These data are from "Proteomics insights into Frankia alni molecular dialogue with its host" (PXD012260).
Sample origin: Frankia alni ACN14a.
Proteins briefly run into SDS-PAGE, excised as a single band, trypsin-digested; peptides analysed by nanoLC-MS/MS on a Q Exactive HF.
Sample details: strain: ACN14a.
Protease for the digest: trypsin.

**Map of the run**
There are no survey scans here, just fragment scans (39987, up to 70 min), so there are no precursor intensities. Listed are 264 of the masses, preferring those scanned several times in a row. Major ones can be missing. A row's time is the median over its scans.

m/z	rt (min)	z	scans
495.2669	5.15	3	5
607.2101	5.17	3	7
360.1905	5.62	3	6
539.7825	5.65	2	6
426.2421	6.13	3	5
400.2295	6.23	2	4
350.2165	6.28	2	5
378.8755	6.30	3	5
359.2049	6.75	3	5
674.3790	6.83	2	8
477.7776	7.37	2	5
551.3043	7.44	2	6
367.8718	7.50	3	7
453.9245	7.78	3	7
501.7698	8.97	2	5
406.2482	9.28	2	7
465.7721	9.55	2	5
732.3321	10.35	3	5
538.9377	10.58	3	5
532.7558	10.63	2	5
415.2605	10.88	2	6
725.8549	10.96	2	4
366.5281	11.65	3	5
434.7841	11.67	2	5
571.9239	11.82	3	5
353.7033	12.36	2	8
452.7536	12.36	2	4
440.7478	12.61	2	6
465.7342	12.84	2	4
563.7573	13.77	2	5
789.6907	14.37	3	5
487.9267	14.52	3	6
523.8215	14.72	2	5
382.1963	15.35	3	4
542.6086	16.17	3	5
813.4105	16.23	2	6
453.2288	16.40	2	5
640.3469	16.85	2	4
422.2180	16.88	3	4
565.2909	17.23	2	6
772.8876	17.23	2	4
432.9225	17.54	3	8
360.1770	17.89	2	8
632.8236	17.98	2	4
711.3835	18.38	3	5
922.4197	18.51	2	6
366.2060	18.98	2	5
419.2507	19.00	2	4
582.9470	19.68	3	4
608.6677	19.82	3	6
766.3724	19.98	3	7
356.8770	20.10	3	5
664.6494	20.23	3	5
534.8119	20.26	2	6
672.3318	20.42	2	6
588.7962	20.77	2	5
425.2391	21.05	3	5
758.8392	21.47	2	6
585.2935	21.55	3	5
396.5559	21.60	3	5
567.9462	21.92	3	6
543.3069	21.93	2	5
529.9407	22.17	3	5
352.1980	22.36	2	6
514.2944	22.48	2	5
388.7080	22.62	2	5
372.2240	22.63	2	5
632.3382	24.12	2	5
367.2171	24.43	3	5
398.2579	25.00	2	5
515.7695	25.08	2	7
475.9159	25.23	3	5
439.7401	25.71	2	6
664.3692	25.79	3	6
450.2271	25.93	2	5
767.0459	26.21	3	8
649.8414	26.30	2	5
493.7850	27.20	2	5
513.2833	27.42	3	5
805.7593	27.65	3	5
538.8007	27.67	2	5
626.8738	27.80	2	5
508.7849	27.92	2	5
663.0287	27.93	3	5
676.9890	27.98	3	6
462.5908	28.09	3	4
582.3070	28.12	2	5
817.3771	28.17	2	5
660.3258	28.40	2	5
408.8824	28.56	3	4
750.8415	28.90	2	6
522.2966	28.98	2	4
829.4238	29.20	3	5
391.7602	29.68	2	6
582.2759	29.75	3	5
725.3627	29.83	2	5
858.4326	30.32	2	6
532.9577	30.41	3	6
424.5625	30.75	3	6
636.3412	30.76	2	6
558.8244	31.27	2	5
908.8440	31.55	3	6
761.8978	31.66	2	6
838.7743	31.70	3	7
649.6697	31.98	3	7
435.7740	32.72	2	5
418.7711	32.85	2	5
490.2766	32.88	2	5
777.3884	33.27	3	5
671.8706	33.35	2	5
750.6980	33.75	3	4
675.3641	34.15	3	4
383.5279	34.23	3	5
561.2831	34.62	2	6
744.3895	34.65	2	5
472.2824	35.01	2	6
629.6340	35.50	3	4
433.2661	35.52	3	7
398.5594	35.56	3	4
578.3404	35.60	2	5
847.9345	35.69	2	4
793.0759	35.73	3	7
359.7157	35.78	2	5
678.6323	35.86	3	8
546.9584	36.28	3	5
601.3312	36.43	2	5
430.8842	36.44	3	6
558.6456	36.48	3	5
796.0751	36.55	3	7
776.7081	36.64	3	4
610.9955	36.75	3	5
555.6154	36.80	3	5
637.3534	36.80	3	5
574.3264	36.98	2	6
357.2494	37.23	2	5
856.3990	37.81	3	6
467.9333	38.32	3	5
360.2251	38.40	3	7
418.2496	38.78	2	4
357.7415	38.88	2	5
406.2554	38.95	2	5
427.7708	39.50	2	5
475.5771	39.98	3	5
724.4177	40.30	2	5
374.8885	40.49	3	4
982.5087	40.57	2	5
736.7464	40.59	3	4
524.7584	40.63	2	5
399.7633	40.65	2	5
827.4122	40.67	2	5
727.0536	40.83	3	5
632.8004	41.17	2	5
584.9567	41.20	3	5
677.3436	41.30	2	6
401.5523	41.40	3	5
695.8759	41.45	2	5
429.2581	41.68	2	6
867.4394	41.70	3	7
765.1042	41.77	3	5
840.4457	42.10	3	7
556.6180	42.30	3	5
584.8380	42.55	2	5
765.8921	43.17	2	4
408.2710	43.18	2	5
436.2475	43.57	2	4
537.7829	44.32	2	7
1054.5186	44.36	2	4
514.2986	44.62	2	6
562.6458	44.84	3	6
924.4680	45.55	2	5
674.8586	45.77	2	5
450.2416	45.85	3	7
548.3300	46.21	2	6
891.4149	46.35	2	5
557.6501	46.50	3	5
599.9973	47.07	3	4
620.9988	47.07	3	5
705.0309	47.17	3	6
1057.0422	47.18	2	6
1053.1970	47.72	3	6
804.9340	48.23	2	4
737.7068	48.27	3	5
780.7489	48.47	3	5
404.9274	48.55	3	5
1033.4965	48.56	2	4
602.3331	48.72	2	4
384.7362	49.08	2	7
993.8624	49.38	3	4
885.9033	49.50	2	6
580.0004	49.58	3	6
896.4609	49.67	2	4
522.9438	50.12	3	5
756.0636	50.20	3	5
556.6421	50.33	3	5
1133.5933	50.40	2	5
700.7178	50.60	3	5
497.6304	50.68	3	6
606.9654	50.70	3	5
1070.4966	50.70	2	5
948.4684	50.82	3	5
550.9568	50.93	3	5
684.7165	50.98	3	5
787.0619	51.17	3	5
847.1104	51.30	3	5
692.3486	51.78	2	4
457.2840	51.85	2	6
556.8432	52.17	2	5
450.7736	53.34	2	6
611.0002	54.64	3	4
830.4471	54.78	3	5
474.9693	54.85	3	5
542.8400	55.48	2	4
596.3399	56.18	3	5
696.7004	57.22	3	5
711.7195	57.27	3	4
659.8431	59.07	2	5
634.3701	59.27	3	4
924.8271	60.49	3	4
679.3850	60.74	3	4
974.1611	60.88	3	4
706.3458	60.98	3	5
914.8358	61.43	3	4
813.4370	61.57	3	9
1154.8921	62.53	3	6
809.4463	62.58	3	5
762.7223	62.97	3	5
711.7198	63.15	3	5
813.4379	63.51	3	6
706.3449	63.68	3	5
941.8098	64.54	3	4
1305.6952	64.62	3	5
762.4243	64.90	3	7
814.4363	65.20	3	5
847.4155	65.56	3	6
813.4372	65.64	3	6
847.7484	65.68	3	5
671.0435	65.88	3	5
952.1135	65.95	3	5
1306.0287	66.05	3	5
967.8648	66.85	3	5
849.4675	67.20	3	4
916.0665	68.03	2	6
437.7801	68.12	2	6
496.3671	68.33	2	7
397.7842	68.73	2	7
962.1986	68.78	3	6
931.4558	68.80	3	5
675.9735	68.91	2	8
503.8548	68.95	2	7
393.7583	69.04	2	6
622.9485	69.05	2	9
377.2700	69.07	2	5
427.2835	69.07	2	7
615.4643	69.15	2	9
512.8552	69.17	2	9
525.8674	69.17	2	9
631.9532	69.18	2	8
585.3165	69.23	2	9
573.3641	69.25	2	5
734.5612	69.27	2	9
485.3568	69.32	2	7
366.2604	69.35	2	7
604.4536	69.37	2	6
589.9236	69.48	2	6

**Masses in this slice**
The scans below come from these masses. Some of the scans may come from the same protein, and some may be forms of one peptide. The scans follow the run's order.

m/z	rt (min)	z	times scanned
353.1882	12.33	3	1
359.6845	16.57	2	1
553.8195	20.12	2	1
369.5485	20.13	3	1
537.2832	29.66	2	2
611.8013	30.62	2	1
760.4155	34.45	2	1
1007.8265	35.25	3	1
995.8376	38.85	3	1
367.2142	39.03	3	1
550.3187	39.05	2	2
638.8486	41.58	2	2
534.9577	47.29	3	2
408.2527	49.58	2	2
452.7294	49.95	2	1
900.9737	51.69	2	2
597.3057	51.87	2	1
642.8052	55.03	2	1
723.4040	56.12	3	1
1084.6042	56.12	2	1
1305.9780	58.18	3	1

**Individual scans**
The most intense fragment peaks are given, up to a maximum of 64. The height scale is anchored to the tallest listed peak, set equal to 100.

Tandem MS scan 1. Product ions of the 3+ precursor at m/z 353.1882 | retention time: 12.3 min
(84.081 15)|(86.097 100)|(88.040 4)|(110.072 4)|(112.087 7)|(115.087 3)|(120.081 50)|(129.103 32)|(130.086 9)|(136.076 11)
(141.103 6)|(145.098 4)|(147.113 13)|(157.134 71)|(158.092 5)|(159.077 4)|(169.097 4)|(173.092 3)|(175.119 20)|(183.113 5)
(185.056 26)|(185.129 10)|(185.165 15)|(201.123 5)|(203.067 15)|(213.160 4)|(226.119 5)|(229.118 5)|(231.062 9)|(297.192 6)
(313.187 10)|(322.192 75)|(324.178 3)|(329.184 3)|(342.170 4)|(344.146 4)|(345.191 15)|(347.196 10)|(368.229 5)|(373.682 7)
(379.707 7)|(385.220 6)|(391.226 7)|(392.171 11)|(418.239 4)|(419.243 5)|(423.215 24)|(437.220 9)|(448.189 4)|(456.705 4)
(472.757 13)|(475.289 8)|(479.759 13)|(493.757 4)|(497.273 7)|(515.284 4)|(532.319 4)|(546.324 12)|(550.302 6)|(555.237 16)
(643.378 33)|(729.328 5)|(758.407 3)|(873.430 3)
Call: ALDDPAKAEK (0.99)
Source protein: ABC transporter, substrate-binding protein (FRAAL1556, Q0RQG3)
Peak identities:
147.113 → y1
347.196 → y3
475.289 → y4
546.324 → y5
643.378 → y6
322.192 → y6(2+)
758.407 → y7
379.707 → y7(2+)
873.430 → y8
437.220 → y8(2+)
493.757 → y9(2+)
185.129 → b2
129.103 → y1-H2O
130.086 → y1-NH3
329.184 → y3-H2O
313.187 → y6-H2O(2+)
157.134 → a2
141.103 → int. PA-CO
169.097 → int. PA
201.123 → int. LD-CO
203.067 → int. DD-CO
229.118 → int. LD
231.062 → int. DD
297.192 → int. PAK
344.146 → int. LDD
368.229 → int. PAKA
497.273 → int. PAKAE
84.081 → K-NH3 immonium
86.097 → L/I immonium
88.040 → D immonium

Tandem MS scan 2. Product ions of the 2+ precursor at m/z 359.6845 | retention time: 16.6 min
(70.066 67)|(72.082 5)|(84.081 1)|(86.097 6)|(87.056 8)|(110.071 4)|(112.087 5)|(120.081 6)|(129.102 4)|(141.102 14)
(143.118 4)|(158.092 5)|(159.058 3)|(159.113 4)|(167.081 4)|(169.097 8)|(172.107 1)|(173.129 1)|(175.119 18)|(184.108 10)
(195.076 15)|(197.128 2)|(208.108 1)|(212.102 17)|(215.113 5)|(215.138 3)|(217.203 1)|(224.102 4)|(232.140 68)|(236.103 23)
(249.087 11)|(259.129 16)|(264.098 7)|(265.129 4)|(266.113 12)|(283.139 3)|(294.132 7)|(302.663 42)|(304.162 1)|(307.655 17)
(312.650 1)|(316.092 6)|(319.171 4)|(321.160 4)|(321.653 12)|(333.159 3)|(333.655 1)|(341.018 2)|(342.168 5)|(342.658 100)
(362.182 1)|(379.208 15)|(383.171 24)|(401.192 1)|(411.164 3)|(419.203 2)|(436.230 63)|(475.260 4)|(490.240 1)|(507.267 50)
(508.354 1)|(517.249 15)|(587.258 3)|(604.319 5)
Call: NPAGFGR (0.99)
Source protein: ABC transporter, substrate-binding protein (FRAAL1556, Q0RQG3)
Peak identities:
175.119 → y1
232.140 → y2
379.208 → y3
436.230 → y4
507.267 → y5
604.319 → y6
302.663 → y6(2+)
212.102 → b2
283.139 → b3
158.092 → y1-NH3
215.113 → y2-NH3
362.182 → y3-NH3
419.203 → y4-NH3
490.240 → y5-NH3
195.076 → b2-NH3
265.129 → b3-H2O
266.113 → b3-NH3
87.056 → a1
184.108 → a2
141.102 → int. PA-CO
169.097 → int. PA
70.066 → P immonium
112.087 → R-NH3 immonium
120.081 → F immonium

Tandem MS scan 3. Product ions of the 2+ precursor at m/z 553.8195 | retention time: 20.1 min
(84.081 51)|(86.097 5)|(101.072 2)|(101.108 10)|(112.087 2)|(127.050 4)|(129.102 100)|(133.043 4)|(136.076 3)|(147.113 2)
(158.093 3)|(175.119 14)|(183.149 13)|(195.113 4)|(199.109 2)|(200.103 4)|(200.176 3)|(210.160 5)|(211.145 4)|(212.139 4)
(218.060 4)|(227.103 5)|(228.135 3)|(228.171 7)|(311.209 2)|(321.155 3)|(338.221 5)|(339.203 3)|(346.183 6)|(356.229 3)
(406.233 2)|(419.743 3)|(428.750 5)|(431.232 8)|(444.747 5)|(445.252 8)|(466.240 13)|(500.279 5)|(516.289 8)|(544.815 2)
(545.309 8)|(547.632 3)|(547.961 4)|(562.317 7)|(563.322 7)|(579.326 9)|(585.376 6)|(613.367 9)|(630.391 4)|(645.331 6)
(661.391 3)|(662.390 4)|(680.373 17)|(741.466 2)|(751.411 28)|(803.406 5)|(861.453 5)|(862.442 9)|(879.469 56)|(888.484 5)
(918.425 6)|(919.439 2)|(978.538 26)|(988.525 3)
Call: KVQATLGAYR (0.99)
Source protein: ABC transporter, substrate-binding protein (FRAAL1556, Q0RQG3)
Peak identities:
175.119 → y1
466.240 → y4
579.326 → y5
680.373 → y6
751.411 → y7
879.469 → y8
978.538 → y9
228.171 → b2
356.229 → b3
158.093 → y1-NH3
321.155 → y2-NH3
861.453 → y8-H2O
862.442 → y8-NH3
431.232 → y8-H2O(2+)
210.160 → b2-H2O
211.145 → b2-NH3
338.221 → b3-H2O
339.203 → b3-NH3
101.108 → a1
200.176 → a2
544.815 → parent-H2O(2+)
545.309 → parent-NH3(2+)
200.103 → int. QA
228.135 → int. VQ
84.081 → K-NH3 immonium
86.097 → L/I immonium
101.072 → Q immonium
112.087 → R-NH3 immonium
136.076 → Y immonium
Probably co-isolated: RIETLKDGTEAVGNR, 3+, precursor 553.63. Ions: y3 346.183, y4 445.252, b4 500.279, y5 516.289, b5 613.367, y6 645.331, b6 741.466, y8 803.406, y9 918.425

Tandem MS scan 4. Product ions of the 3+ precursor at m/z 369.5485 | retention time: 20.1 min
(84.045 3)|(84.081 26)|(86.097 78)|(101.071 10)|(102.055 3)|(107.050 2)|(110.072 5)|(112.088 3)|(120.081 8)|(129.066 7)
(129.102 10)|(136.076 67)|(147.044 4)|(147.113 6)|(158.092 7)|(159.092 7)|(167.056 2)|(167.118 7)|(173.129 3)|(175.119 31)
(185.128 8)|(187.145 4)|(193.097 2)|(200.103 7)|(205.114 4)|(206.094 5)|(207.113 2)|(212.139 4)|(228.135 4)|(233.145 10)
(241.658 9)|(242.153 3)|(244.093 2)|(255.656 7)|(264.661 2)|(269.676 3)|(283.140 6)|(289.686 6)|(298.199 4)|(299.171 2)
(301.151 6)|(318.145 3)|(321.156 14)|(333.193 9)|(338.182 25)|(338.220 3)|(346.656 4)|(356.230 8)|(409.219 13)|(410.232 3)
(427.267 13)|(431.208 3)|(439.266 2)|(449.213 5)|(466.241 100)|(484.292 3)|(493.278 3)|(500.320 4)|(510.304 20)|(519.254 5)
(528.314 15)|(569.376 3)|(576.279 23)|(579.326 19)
The same neutral mass as scan 3, at another charge and at about the same time. Recurring here: scan 3's b3, y1, y4 and y5.
Call: KVQATLGAYR (0.99)
Source protein: ABC transporter, substrate-binding protein (FRAAL1556, Q0RQG3)
Peak identities:
175.119 → y1
338.182 → y2
409.219 → y3
205.114 → y3(2+)
466.241 → y4
579.326 → y5
356.230 → b3
427.267 → b4
528.314 → b5
264.661 → b5(2+)
158.092 → y1-NH3
321.156 → y2-NH3
449.213 → y4-NH3
338.220 → b3-H2O
510.304 → b5-H2O
255.656 → b5-H2O(2+)
500.320 → a5
129.066 → int. GA
200.103 → int. QA
228.135 → int. VQ
283.140 → int. QAT-H2O
299.171 → int. VQA
301.151 → int. QAT
84.045 → Q-NH3 immonium
84.081 → K-NH3 immonium
86.097 → L/I immonium
101.071 → Q immonium
112.088 → R-NH3 immonium
136.076 → Y immonium

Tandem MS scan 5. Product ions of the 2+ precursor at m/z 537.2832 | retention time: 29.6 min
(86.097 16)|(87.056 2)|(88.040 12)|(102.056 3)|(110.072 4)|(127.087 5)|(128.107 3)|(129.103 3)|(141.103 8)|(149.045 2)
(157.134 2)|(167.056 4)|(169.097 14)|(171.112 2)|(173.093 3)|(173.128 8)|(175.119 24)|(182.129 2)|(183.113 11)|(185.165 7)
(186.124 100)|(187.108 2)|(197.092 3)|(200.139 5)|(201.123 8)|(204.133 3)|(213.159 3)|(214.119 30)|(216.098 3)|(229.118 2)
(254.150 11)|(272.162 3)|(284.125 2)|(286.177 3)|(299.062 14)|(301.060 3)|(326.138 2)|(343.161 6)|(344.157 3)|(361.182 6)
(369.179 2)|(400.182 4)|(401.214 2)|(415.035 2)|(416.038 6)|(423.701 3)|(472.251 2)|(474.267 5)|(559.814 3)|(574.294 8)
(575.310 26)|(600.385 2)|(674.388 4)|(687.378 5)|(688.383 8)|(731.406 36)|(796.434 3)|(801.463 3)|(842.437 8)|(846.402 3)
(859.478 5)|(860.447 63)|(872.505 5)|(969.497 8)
Call: NVEGVTLADR (0.99)
Source protein: ABC transporter, substrate-binding protein (FRAAL1556, Q0RQG3)
Peak identities:
175.119 → y1
361.182 → y3
474.267 → y4
575.310 → y5
674.388 → y6
731.406 → y7
860.447 → y8
214.119 → b2
343.161 → b3
400.182 → b4
344.157 → y3-NH3
842.437 → y8-H2O
197.092 → b2-NH3
326.138 → b3-NH3
87.056 → a1
186.124 → a2
173.128 → int. VT-CO
183.113 → int. VT-H2O
201.123 → int. VT
229.118 → int. VE
286.177 → int. TLA
86.097 → L/I immonium
88.040 → D immonium
102.056 → E immonium

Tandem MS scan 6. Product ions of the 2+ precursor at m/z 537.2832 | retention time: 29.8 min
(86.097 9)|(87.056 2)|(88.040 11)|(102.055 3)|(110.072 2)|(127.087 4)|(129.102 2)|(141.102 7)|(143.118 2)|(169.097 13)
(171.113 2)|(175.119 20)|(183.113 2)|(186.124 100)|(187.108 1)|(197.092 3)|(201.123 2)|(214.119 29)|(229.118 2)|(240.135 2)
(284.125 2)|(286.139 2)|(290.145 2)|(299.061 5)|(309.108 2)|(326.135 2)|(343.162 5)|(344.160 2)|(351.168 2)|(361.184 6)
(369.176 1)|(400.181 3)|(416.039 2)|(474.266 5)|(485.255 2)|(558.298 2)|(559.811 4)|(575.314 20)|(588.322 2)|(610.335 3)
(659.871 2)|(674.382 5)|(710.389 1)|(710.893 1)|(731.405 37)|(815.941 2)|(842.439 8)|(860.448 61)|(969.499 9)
The same precursor as scan 5 and at about the same time. The peaks in common include that scan's b4, y1, y3, y4, y5, y6, y7 and y8.
Call: NVEGVTLADR (0.99)
Source protein: ABC transporter, substrate-binding protein (FRAAL1556, Q0RQG3)
Peak identities:
175.119 → y1
290.145 → y2
361.184 → y3
474.266 → y4
575.314 → y5
674.382 → y6
731.405 → y7
860.448 → y8
214.119 → b2
343.162 → b3
400.181 → b4
344.160 → y3-NH3
842.439 → y8-H2O
197.092 → b2-NH3
326.135 → b3-NH3
87.056 → a1
186.124 → a2
183.113 → int. VT-H2O
201.123 → int. VT
229.118 → int. VE
286.139 → int. VEG
86.097 → L/I immonium
88.040 → D immonium
102.055 → E immonium

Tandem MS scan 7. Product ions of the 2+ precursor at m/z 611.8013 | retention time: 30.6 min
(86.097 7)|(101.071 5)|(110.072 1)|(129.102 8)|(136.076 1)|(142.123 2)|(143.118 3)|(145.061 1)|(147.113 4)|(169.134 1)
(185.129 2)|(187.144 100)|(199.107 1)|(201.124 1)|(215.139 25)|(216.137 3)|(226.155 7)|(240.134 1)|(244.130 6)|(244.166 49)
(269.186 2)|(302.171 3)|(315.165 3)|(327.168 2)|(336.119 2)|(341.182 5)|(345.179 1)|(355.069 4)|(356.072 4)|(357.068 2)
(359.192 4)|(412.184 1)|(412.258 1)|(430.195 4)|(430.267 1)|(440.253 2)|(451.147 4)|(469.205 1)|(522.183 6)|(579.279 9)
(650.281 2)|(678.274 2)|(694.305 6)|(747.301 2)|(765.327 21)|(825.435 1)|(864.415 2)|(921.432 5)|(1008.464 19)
Call: TLSGVADGYDPK (0.99)
Source protein: ABC transporter, substrate-binding protein (FRAAL1556, Q0RQG3)
Peak identities:
147.113 → y1
244.166 → y2
579.279 → y5
694.305 → y6
921.432 → y9
1008.464 → y10
215.139 → b2
302.171 → b3
359.192 → b4
864.415 → b9
129.102 → y1-H2O
226.155 → y2-H2O
341.182 → b4-H2O
440.253 → b5-H2O
187.144 → a2
145.061 → int. SG
201.124 → int. LS
244.130 → int. SGV
315.165 → int. SGVA
336.119 → int. DGY
451.147 → int. DGYD
86.097 → L/I immonium
136.076 → Y immonium

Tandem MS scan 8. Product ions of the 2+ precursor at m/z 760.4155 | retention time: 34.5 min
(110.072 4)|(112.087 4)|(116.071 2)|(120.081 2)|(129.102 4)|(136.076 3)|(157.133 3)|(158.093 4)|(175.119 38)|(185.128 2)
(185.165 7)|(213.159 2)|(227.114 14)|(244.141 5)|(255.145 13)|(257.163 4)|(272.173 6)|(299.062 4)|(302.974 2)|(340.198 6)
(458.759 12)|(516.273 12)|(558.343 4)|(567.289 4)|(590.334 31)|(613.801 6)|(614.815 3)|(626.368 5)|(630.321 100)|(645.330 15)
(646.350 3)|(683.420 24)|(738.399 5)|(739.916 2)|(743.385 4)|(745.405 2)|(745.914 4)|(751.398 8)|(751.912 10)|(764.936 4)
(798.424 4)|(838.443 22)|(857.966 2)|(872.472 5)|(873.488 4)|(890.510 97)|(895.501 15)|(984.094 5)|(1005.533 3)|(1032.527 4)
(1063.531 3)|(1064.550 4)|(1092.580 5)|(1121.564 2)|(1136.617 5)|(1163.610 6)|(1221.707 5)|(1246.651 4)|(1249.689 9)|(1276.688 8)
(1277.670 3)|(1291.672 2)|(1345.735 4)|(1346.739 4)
Call: SRLASDPAYATLVR (0.99)
Source protein: ABC transporter, substrate-binding protein (FRAAL1556, Q0RQG3)
Peak identities:
175.119 → y1
890.510 → y8
1005.533 → y9
1092.580 → y10
1163.610 → y11
1276.688 → y12
244.141 → b2
630.321 → b6
798.424 → b8
1032.527 → b10
567.289 → b11(2+)
1246.651 → b12
1345.735 → b13
158.093 → y1-NH3
257.163 → y2-NH3
873.488 → y8-NH3
227.114 → b2-NH3
340.198 → b3-NH3
614.815 → b12-H2O(2+)
751.398 → parent-H2O(2+)
751.912 → parent-NH3(2+)
157.133 → int. LA-CO
185.128 → int. LA
185.165 → int. LV-CO
213.159 → int. LV
112.087 → R-NH3 immonium
136.076 → Y immonium
1346.739 → b13 13C

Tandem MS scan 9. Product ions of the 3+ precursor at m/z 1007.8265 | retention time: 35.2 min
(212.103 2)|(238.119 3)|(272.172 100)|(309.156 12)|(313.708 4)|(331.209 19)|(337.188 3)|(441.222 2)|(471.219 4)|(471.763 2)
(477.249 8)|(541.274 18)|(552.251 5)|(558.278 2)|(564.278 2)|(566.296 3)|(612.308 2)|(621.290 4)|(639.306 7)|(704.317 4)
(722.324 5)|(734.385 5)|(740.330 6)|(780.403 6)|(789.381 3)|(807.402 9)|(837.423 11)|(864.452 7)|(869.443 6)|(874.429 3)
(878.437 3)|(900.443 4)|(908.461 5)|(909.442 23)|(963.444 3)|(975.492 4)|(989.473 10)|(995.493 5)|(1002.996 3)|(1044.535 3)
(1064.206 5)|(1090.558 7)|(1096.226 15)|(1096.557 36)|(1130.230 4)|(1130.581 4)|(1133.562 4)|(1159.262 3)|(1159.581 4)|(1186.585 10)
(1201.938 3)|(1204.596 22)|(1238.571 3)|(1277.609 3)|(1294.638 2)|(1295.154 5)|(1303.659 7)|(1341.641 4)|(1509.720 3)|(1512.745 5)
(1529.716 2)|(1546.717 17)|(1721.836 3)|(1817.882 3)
Call: NPTGTPAPAPASAAPPNPASGTTSAGPAAPGDPR (0.99)
Source protein: Integral membrane protein (FRAAL6563, Q0RBJ8)
Peak identities:
272.172 → y2
541.274 → y5
612.308 → y6
780.403 → y8
837.423 → y9
908.461 → y10
995.493 → y11
1341.641 → y15
1509.720 → y17
1817.882 → y20
909.442 → y20(2+)
212.103 → b2
471.219 → b5
639.306 → b7
807.402 → b9
975.492 → b11
1133.562 → b13
1204.596 → b14
1512.745 → b17
900.443 → y20-H2O(2+)
1186.585 → b14-H2O
309.156 → int. PPN
337.188 → int. PAPA
477.249 → int. PPNPA
564.278 → int. PPNPAS

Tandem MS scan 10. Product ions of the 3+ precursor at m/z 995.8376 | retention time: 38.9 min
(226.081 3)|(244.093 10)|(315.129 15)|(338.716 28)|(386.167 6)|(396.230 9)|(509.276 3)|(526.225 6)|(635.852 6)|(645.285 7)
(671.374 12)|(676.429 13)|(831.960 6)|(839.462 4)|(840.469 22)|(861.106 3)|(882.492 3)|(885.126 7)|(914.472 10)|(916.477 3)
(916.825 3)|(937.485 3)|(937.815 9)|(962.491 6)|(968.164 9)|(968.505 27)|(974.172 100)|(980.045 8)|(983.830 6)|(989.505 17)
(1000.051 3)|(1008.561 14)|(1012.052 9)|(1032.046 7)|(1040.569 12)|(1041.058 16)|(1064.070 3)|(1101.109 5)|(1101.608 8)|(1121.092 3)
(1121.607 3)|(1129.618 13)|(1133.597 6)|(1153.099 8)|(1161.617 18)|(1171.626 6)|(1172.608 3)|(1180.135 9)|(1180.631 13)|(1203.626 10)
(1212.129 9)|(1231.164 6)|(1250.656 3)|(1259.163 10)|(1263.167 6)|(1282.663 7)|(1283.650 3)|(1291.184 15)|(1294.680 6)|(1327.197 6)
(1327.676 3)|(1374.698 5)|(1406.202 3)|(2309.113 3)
Call: unidentified

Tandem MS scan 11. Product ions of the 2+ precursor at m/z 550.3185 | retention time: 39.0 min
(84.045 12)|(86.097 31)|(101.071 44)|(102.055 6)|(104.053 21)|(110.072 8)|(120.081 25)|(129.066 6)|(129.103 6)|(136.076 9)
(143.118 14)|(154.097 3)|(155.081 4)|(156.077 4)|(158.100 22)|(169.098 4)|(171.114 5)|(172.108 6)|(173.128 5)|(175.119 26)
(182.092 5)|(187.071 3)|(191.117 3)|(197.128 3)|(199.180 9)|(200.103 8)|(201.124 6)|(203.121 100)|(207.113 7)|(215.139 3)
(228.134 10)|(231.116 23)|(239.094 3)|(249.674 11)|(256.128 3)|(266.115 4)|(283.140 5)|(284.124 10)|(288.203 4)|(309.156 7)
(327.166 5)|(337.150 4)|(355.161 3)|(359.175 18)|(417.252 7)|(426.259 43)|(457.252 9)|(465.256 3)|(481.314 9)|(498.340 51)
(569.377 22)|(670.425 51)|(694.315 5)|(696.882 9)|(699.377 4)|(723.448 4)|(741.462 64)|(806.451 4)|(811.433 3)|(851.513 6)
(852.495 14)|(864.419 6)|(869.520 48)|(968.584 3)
Call: MVQATAPLLR (0.99)
Source protein: ABC transporter, substrate-binding protein (FRAAL1556, Q0RQG3)
Peak identities:
175.119 → y1
288.203 → y2
498.340 → y4
569.377 → y5
670.425 → y6
741.462 → y7
869.520 → y8
968.584 → y9
231.116 → b2
359.175 → b3
481.314 → y4-NH3
723.448 → y7-H2O
851.513 → y8-H2O
852.495 → y8-NH3
426.259 → y8-H2O(2+)
203.121 → a2
169.098 → int. AP
172.108 → int. QA-CO
200.103 → int. QA
228.134 → int. VQ
84.045 → Q-NH3 immonium
86.097 → L/I immonium
101.071 → Q immonium
104.053 → M immonium

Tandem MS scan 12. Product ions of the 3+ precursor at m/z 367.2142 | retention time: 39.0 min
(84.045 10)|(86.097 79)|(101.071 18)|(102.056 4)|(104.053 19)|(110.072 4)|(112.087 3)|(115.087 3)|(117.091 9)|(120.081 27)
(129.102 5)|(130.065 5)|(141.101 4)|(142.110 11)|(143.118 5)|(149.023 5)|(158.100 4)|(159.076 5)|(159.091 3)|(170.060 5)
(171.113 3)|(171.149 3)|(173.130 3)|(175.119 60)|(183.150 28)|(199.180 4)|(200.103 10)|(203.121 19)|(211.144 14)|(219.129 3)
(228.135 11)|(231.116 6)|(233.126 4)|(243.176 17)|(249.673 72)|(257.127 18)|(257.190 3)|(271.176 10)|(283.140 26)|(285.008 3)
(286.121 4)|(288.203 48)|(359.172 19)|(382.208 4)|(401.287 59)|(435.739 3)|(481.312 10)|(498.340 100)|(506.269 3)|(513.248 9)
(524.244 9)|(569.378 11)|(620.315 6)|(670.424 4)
Same neutral mass as scan 11, in a different charge state and at about the same time. The peaks in common include scan 11's b2, b3, y1, y2, y4, y5 and y6.
Call: MVQATAPLLR (0.99)
Source protein: ABC transporter, substrate-binding protein (FRAAL1556, Q0RQG3)
Peak identities:
175.119 → y1
288.203 → y2
401.287 → y3
498.340 → y4
249.673 → y4(2+)
569.378 → y5
670.424 → y6
231.116 → b2
359.172 → b3
271.176 → y2-NH3
481.312 → y4-NH3
513.248 → b5-H2O
203.121 → a2
183.150 → int. PL-CO
200.103 → int. QA
211.144 → int. PL
228.135 → int. VQ
84.045 → Q-NH3 immonium
86.097 → L/I immonium
101.071 → Q immonium
104.053 → M immonium
112.087 → R-NH3 immonium

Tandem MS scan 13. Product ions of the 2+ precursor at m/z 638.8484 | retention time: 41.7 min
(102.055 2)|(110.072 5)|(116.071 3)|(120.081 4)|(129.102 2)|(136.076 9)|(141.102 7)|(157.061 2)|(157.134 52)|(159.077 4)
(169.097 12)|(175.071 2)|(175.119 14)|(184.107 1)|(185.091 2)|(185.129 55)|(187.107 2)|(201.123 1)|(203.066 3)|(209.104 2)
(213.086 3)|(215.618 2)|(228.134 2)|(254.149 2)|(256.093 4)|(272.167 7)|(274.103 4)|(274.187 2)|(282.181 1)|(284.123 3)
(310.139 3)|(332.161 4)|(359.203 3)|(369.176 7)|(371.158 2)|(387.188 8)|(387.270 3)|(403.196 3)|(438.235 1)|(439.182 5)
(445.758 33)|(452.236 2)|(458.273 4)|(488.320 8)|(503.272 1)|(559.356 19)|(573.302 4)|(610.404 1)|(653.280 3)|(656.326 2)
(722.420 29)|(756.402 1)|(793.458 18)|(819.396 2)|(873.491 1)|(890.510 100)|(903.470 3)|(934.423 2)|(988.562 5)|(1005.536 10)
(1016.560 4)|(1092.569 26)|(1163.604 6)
Relative to scan 8, the neutral mass is about 243.13 Da lighter. Shared peaks include scan 8's y1, y8, y9, y10 and y11. Moved by the same mass: that scan's b6 to 387.188 (b4 here).
Call: LASDPAYATLVR (0.99)
Source protein: ABC transporter, substrate-binding protein (FRAAL1556, Q0RQG3)
Peak identities:
175.119 → y1
274.187 → y2
387.270 → y3
488.320 → y4
559.356 → y5
722.420 → y6
793.458 → y7
890.510 → y8
445.758 → y8(2+)
1005.536 → y9
503.272 → y9(2+)
1092.569 → y10
1163.604 → y11
185.129 → b2
387.188 → b4
873.491 → y8-NH3
573.302 → y11-H2O(2+)
254.149 → b3-H2O
369.176 → b4-H2O
157.134 → a2
141.102 → int. PA-CO
159.077 → int. AS
169.097 → int. PA
175.071 → int. SD-CO
185.091 → int. DP-CO
203.066 → int. SD
213.086 → int. DP
256.093 → int. ASD-H2O
274.103 → int. ASD
284.123 → int. DPA
332.161 → int. PAY
371.158 → int. ASDP
403.196 → int. PAYA
136.076 → Y immonium

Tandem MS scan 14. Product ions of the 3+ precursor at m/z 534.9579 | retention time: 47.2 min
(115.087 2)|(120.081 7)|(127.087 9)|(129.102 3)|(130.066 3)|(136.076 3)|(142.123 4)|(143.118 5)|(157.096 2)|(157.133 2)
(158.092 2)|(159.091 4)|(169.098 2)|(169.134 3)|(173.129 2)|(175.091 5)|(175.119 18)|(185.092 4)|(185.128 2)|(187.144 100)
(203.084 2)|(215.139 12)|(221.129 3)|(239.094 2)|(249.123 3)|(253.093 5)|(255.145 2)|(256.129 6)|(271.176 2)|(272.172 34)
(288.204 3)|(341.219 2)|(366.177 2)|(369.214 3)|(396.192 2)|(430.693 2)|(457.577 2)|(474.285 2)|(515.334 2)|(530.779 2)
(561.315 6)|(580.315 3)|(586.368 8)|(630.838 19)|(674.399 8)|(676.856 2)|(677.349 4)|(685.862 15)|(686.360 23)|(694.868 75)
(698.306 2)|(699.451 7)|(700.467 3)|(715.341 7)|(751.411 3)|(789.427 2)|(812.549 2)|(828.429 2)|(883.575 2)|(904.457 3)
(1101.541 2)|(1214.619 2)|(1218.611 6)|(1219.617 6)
Call: TIQTVRDDISWLR (0.99)
Source protein: Integral membrane protein (FRAAL6563, Q0RBJ8)
Peak identities:
175.119 → y1
288.204 → y2
474.285 → y3
561.315 → y4
674.399 → y5
789.427 → y6
904.457 → y7
530.779 → y8(2+)
580.315 → y9(2+)
630.838 → y10(2+)
694.868 → y11(2+)
751.411 → y12(2+)
215.139 → b2
158.092 → y1-NH3
271.176 → y2-NH3
685.862 → y11-H2O(2+)
686.360 → y11-NH3(2+)
187.144 → a2
159.091 → W immonium
Probably co-isolated: SPALIAVVAAR, 2+, precursor 534.33. Ions: b2 185.092, b3 256.129, b4 369.214, y5 515.334, y6 586.368, y7 699.451, y9 883.575

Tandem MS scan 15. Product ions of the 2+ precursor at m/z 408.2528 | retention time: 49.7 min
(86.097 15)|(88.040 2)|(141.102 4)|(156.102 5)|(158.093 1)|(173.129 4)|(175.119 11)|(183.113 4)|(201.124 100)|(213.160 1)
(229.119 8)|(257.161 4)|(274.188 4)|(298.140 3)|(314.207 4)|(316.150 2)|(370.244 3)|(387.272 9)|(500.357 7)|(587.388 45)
Call: DISLLVR (0.99)
Source protein: Integral membrane protein (FRAAL6563, Q0RBJ8)
Peak identities:
175.119 → y1
274.188 → y2
387.272 → y3
500.357 → y4
587.388 → y5
229.119 → b2
316.150 → b3
158.093 → y1-NH3
257.161 → y2-NH3
370.244 → y3-NH3
298.140 → b3-H2O
88.040 → a1
201.124 → a2
213.160 → int. LV
314.207 → int. ISL
86.097 → L/I immonium

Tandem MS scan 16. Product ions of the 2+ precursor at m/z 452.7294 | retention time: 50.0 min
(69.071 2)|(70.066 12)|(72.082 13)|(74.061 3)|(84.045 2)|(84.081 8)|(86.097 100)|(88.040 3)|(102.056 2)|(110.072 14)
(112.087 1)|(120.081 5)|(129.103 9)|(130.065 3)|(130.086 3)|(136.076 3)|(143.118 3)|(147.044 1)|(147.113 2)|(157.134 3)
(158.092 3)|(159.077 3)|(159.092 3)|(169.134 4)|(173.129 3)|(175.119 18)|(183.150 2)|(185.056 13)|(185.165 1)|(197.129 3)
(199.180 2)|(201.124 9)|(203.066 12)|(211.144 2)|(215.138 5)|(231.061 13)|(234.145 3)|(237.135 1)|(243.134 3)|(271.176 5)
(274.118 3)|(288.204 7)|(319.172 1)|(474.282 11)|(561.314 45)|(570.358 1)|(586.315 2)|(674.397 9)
Compared with scan 14, this peptide measures about 698.41 Da lighter. Shared peaks include scan 14's y1, y2, y3, y4 and y5.
Call: DDISWLR (0.99)
Source protein: Integral membrane protein (FRAAL6563, Q0RBJ8)
Peak identities:
175.119 → y1
288.204 → y2
474.282 → y3
561.314 → y4
674.397 → y5
231.061 → b2
158.092 → y1-NH3
271.176 → y2-NH3
88.040 → a1
203.066 → a2
173.129 → int. IS-CO
201.124 → int. IS
274.118 → int. SW
86.097 → L/I immonium
112.087 → R-NH3 immonium
159.092 → W immonium

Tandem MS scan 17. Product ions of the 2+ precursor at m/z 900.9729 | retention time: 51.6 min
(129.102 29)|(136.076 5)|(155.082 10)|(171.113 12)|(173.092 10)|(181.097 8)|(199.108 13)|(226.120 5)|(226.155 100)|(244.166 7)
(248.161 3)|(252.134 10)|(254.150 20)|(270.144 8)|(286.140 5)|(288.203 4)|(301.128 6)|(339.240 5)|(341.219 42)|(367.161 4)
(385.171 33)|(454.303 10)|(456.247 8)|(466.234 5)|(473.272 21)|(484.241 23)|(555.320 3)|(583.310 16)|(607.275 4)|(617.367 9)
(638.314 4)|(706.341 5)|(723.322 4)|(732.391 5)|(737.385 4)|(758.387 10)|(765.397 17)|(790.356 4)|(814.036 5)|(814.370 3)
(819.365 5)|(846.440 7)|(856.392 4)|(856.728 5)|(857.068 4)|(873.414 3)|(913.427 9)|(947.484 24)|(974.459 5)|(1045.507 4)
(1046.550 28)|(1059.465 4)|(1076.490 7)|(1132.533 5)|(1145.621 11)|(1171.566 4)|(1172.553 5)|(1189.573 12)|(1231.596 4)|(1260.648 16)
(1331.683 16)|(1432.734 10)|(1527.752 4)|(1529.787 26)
Call: ATVPTADVVTNDYLPKP (0.99)
Source protein: ABC transporter, substrate-binding protein (FRAAL1556, Q0RQG3)
Peak identities:
244.166 → y2
341.219 → y3
454.303 → y4
617.367 → y5
732.391 → y6
846.440 → y7
947.484 → y8
1046.550 → y9
1145.621 → y10
1260.648 → y11
1331.683 → y12
1432.734 → y13
1529.787 → y14
765.397 → y14(2+)
173.092 → b2
226.155 → y2-H2O
155.082 → b2-H2O
254.150 → b3-H2O
638.314 → b7-H2O
737.385 → b8-H2O
252.134 → int. PTA-H2O
270.144 → int. PTA
286.140 → int. ADV
339.240 → int. LPK
385.171 → int. PTAD
484.241 → int. PTADV
583.310 → int. PTADVV
136.076 → Y immonium

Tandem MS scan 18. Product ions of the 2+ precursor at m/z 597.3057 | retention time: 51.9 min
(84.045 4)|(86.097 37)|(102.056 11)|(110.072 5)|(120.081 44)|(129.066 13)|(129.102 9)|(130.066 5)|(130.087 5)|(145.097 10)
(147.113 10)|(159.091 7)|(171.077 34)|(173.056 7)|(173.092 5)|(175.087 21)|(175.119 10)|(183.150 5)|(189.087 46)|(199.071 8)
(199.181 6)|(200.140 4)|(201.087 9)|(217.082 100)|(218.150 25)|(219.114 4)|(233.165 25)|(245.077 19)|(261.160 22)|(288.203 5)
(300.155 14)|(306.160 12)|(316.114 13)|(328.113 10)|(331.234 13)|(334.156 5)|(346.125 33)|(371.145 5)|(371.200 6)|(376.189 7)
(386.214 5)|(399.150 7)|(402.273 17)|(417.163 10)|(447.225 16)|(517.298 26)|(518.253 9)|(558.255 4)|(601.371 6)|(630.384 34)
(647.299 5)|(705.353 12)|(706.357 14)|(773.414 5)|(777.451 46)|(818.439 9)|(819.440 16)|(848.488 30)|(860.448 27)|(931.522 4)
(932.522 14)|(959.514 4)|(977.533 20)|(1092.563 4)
Call: TDEAFLDAIAK (0.99)
Source protein: ABC transporter, substrate-binding protein (FRAAL1556, Q0RQG3)
Peak identities:
147.113 → y1
218.150 → y2
331.234 → y3
402.273 → y4
517.298 → y5
630.384 → y6
777.451 → y7
848.488 → y8
977.533 → y9
1092.563 → y10
217.082 → b2
346.125 → b3
417.163 → b4
129.102 → y1-H2O
130.087 → y1-NH3
200.140 → y2-H2O
959.514 → y9-H2O
199.071 → b2-H2O
328.113 → b3-H2O
399.150 → b4-H2O
189.087 → a2
173.092 → int. EA-CO
201.087 → int. EA
219.114 → int. AF
233.165 → int. FL-CO
245.077 → int. DE
261.160 → int. FL
300.155 → int. LDA
316.114 → int. DEA
376.189 → int. FLD
447.225 → int. AFLD
84.045 → E-H2O immonium
86.097 → L/I immonium
102.056 → E immonium
120.081 → F immonium

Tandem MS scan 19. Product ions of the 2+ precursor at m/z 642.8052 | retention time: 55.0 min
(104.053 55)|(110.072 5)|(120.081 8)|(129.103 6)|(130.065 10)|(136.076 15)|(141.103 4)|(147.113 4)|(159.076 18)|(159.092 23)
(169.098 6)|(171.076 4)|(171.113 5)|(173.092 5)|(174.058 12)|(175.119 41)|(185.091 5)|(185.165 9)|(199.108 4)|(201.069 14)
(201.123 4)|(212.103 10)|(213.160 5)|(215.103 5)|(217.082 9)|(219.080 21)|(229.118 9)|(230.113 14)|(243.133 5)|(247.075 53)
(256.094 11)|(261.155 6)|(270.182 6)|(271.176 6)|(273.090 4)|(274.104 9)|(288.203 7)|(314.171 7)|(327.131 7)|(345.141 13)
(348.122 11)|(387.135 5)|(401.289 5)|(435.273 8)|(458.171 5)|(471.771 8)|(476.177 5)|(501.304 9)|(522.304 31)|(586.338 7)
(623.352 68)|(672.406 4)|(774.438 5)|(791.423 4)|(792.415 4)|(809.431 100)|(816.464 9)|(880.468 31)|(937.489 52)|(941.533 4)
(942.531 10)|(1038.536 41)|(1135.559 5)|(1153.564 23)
Call: MDTGAWTSFIR (0.99)
Source protein: ABC transporter, substrate-binding protein (FRAAL1556, Q0RQG3)
Peak identities:
175.119 → y1
288.203 → y2
435.273 → y3
522.304 → y4
623.352 → y5
809.431 → y6
880.468 → y7
937.489 → y8
1038.536 → y9
1153.564 → y10
247.075 → b2
348.122 → b3
476.177 → b5
271.176 → y2-NH3
791.423 → y6-H2O
1135.559 → y10-H2O
387.135 → b4-H2O
458.171 → b5-H2O
219.080 → a2
159.076 → int. TG
212.103 → int. TGA-H2O
217.082 → int. DT
230.113 → int. TGA
256.094 → int. DTG-H2O
274.104 → int. DTG
345.141 → int. DTGA
104.053 → M immonium
120.081 → F immonium
159.092 → W immonium

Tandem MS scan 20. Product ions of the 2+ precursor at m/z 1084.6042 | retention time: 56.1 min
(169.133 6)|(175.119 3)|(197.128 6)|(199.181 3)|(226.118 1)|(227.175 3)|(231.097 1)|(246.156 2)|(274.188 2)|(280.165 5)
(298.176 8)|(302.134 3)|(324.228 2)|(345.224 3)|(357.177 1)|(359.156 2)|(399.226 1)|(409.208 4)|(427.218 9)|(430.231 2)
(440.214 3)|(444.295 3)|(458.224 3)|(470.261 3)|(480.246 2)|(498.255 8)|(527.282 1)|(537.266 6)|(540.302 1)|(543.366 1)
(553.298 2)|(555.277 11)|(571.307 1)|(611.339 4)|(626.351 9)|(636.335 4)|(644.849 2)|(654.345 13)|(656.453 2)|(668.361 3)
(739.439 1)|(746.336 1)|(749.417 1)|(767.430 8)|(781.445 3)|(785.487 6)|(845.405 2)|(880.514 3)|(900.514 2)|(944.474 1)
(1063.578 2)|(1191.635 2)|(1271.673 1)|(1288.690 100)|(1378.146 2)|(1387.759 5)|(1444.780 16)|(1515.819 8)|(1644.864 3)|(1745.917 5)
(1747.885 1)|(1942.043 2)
Call: IIPVTEAGVPQYDELVVVAR (0.99)
Source protein: ABC transporter, substrate-binding protein (FRAAL1556, Q0RQG3)
Peak identities:
175.119 → y1
246.156 → y2
345.224 → y3
444.295 → y4
543.366 → y5
785.487 → y7
900.514 → y8
1063.578 → y9
1191.635 → y10
1288.690 → y11
644.849 → y11(2+)
1387.759 → y12
1444.780 → y13
1515.819 → y14
1644.864 → y15
1745.917 → y16
1942.043 → y18
227.175 → b2
324.228 → b3
781.445 → b8
880.514 → b9
1271.673 → y11-NH3
636.335 → y11-NH3(2+)
199.181 → a2
169.133 → int. PV-CO
197.128 → int. PV
226.118 → int. PQ
231.097 → int. TE
280.165 → int. PVT-H2O
298.176 → int. PVT
302.134 → int. TEA
357.177 → int. EAGV
359.156 → int. TEAG
427.218 → int. PVTE
498.255 → int. PVTEA
555.277 → int. PVTEAG
746.336 → int. PQYDEL

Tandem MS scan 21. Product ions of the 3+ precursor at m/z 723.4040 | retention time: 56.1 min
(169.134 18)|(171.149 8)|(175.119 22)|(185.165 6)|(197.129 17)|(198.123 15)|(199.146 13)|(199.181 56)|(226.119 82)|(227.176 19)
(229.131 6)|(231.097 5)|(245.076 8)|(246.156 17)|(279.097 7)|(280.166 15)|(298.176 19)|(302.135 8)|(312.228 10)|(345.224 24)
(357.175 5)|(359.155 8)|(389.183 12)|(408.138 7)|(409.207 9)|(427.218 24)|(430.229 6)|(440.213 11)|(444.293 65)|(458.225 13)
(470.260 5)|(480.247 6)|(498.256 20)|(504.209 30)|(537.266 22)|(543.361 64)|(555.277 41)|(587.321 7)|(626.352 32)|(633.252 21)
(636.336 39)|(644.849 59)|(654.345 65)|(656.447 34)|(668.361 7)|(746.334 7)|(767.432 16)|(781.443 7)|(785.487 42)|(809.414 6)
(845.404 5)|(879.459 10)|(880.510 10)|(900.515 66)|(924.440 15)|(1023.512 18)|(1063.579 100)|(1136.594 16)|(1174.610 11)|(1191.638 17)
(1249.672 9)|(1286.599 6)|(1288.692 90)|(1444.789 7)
The same neutral mass as scan 20, at another charge and at about the same time. Shared peaks include that scan's y5, y7, y8, y9, y10, y11, y11(2+) and y13.
Call: IIPVTEAGVPQYDELVVVAR (0.99)
Source protein: ABC transporter, substrate-binding protein (FRAAL1556, Q0RQG3)
Peak identities:
175.119 → y1
246.156 → y2
345.224 → y3
444.293 → y4
543.361 → y5
656.447 → y6
785.487 → y7
900.515 → y8
1063.579 → y9
1191.638 → y10
1288.692 → y11
644.849 → y11(2+)
1444.789 → y13
227.176 → b2
781.443 → b8
880.510 → b9
229.131 → y2-NH3
1174.610 → y10-NH3
587.321 → y10-H2O(2+)
636.336 → y11-NH3(2+)
199.181 → a2
169.134 → int. PV-CO
197.129 → int. PV
198.123 → int. PQ-CO
226.119 → int. PQ
231.097 → int. TE
245.076 → int. DE
279.097 → int. YD
280.166 → int. PVT-H2O
298.176 → int. PVT
302.135 → int. TEA
312.228 → int. LVV
357.175 → int. EAGV
359.155 → int. TEAG
389.183 → int. PQY
408.138 → int. YDE
427.218 → int. PVTE
498.256 → int. PVTEA
504.209 → int. PQYD
555.277 → int. PVTEAG
633.252 → int. PQYDE
746.334 → int. PQYDEL

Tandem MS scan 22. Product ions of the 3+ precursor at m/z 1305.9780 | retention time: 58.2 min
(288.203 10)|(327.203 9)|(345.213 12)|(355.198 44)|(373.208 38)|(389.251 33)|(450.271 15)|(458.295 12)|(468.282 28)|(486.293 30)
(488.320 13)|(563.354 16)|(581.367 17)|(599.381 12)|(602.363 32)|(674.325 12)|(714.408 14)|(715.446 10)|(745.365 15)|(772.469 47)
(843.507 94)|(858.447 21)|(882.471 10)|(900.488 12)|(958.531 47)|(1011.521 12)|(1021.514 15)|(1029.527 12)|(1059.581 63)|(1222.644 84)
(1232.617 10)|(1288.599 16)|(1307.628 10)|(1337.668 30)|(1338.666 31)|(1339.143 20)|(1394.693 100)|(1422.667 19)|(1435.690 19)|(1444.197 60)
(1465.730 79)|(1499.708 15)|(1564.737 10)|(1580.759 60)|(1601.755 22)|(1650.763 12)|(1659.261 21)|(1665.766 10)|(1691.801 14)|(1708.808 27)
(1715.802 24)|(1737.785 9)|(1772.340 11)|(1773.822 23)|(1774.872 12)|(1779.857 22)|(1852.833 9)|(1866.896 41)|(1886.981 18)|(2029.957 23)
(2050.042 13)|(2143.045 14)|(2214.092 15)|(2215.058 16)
Call: ATTVLLDWEPNPDHLALYSAQDAGDYTDAGLNVTLR (0.99)
Source protein: ABC transporter, substrate-binding protein (FRAAL1556, Q0RQG3)
Peak identities:
288.203 → y2
389.251 → y3
488.320 → y4
602.363 → y5
715.446 → y6
772.469 → y7
843.507 → y8
958.531 → y9
1059.581 → y10
1222.644 → y11
1394.693 → y13
1465.730 → y14
1580.759 → y15
1708.808 → y16
1779.857 → y17
1866.896 → y18
2029.957 → y19
2143.045 → y20
2214.092 → y21
1232.617 → y23(2+)
1338.666 → y25(2+)
1444.197 → y27(2+)
1601.755 → y29(2+)
1659.261 → y30(2+)
1715.802 → y31(2+)
1772.340 → y32(2+)
373.208 → b4
486.293 → b5
599.381 → b6
714.408 → b7
900.488 → b8
1029.527 → b9
1337.668 → b12
1886.981 → b17
2050.042 → b18
1691.801 → y16-NH3
1499.708 → y28-H2O(2+)
1650.763 → y30-NH3(2+)
355.198 → b4-H2O
468.282 → b5-H2O
581.367 → b6-H2O
882.471 → b8-H2O
1011.521 → b9-H2O
1435.690 → b13-NH3
1339.143 → b25-NH3(2+)
345.213 → a4
458.295 → a5
327.203 → int. LNV
674.325 → int. PNPDHL

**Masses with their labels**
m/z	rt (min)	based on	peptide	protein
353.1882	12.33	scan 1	ALDDPAKAEK	ABC transporter, substrate-binding protein (Q0RQG3)
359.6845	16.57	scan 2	NPAGFGR	ABC transporter, substrate-binding protein (Q0RQG3)
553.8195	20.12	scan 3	KVQATLGAYR	ABC transporter, substrate-binding protein (Q0RQG3)
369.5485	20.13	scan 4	KVQATLGAYR	ABC transporter, substrate-binding protein (Q0RQG3)
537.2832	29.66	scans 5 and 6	NVEGVTLADR	ABC transporter, substrate-binding protein (Q0RQG3)
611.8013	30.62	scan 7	TLSGVADGYDPK	ABC transporter, substrate-binding protein (Q0RQG3)
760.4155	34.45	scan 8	SRLASDPAYATLVR	ABC transporter, substrate-binding protein (Q0RQG3)
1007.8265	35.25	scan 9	NPTGTPAPAPASAAPPNPASGTTSAGPAAPGDPR	Integral membrane protein (Q0RBJ8)
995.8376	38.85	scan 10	not assigned	-
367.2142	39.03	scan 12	MVQATAPLLR	ABC transporter, substrate-binding protein (Q0RQG3)
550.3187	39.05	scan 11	MVQATAPLLR	ABC transporter, substrate-binding protein (Q0RQG3)
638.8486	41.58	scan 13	LASDPAYATLVR	ABC transporter, substrate-binding protein (Q0RQG3)
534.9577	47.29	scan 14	TIQTVRDDISWLR	Integral membrane protein (Q0RBJ8)
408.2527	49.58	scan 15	DISLLVR	Integral membrane protein (Q0RBJ8)
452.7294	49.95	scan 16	DDISWLR	Integral membrane protein (Q0RBJ8)
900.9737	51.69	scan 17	ATVPTADVVTNDYLPKP	ABC transporter, substrate-binding protein (Q0RQG3)
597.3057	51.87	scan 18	TDEAFLDAIAK	ABC transporter, substrate-binding protein (Q0RQG3)
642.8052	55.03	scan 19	MDTGAWTSFIR	ABC transporter, substrate-binding protein (Q0RQG3)
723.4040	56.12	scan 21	IIPVTEAGVPQYDELVVVAR	ABC transporter, substrate-binding protein (Q0RQG3)
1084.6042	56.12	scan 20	IIPVTEAGVPQYDELVVVAR	ABC transporter, substrate-binding protein (Q0RQG3)
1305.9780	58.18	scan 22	ATTVLLDWEPNPDHLALYSAQDAGDYTDAGLNVTLR	ABC transporter, substrate-binding protein (Q0RQG3)

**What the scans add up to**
- Scans 1, 2, 3, 4, 5, 6, 7, 8, 11, 12, 13, 17, 18, 19, 20, 21 and 22: 13 peptides of ABC transporter, substrate-binding protein (FRAAL1556, Q0RQG3). These scans cover residues 28-63, 140-150, 176-195, 201-220, 222-235, 248-269, 274-301 and 311-327 of its 327 residues.
- Scans 9, 14, 15 and 16: 4 peptides of Integral membrane protein (FRAAL6563, Q0RBJ8). These scans cover residues 11-17 and 105-151 of its 170 residues.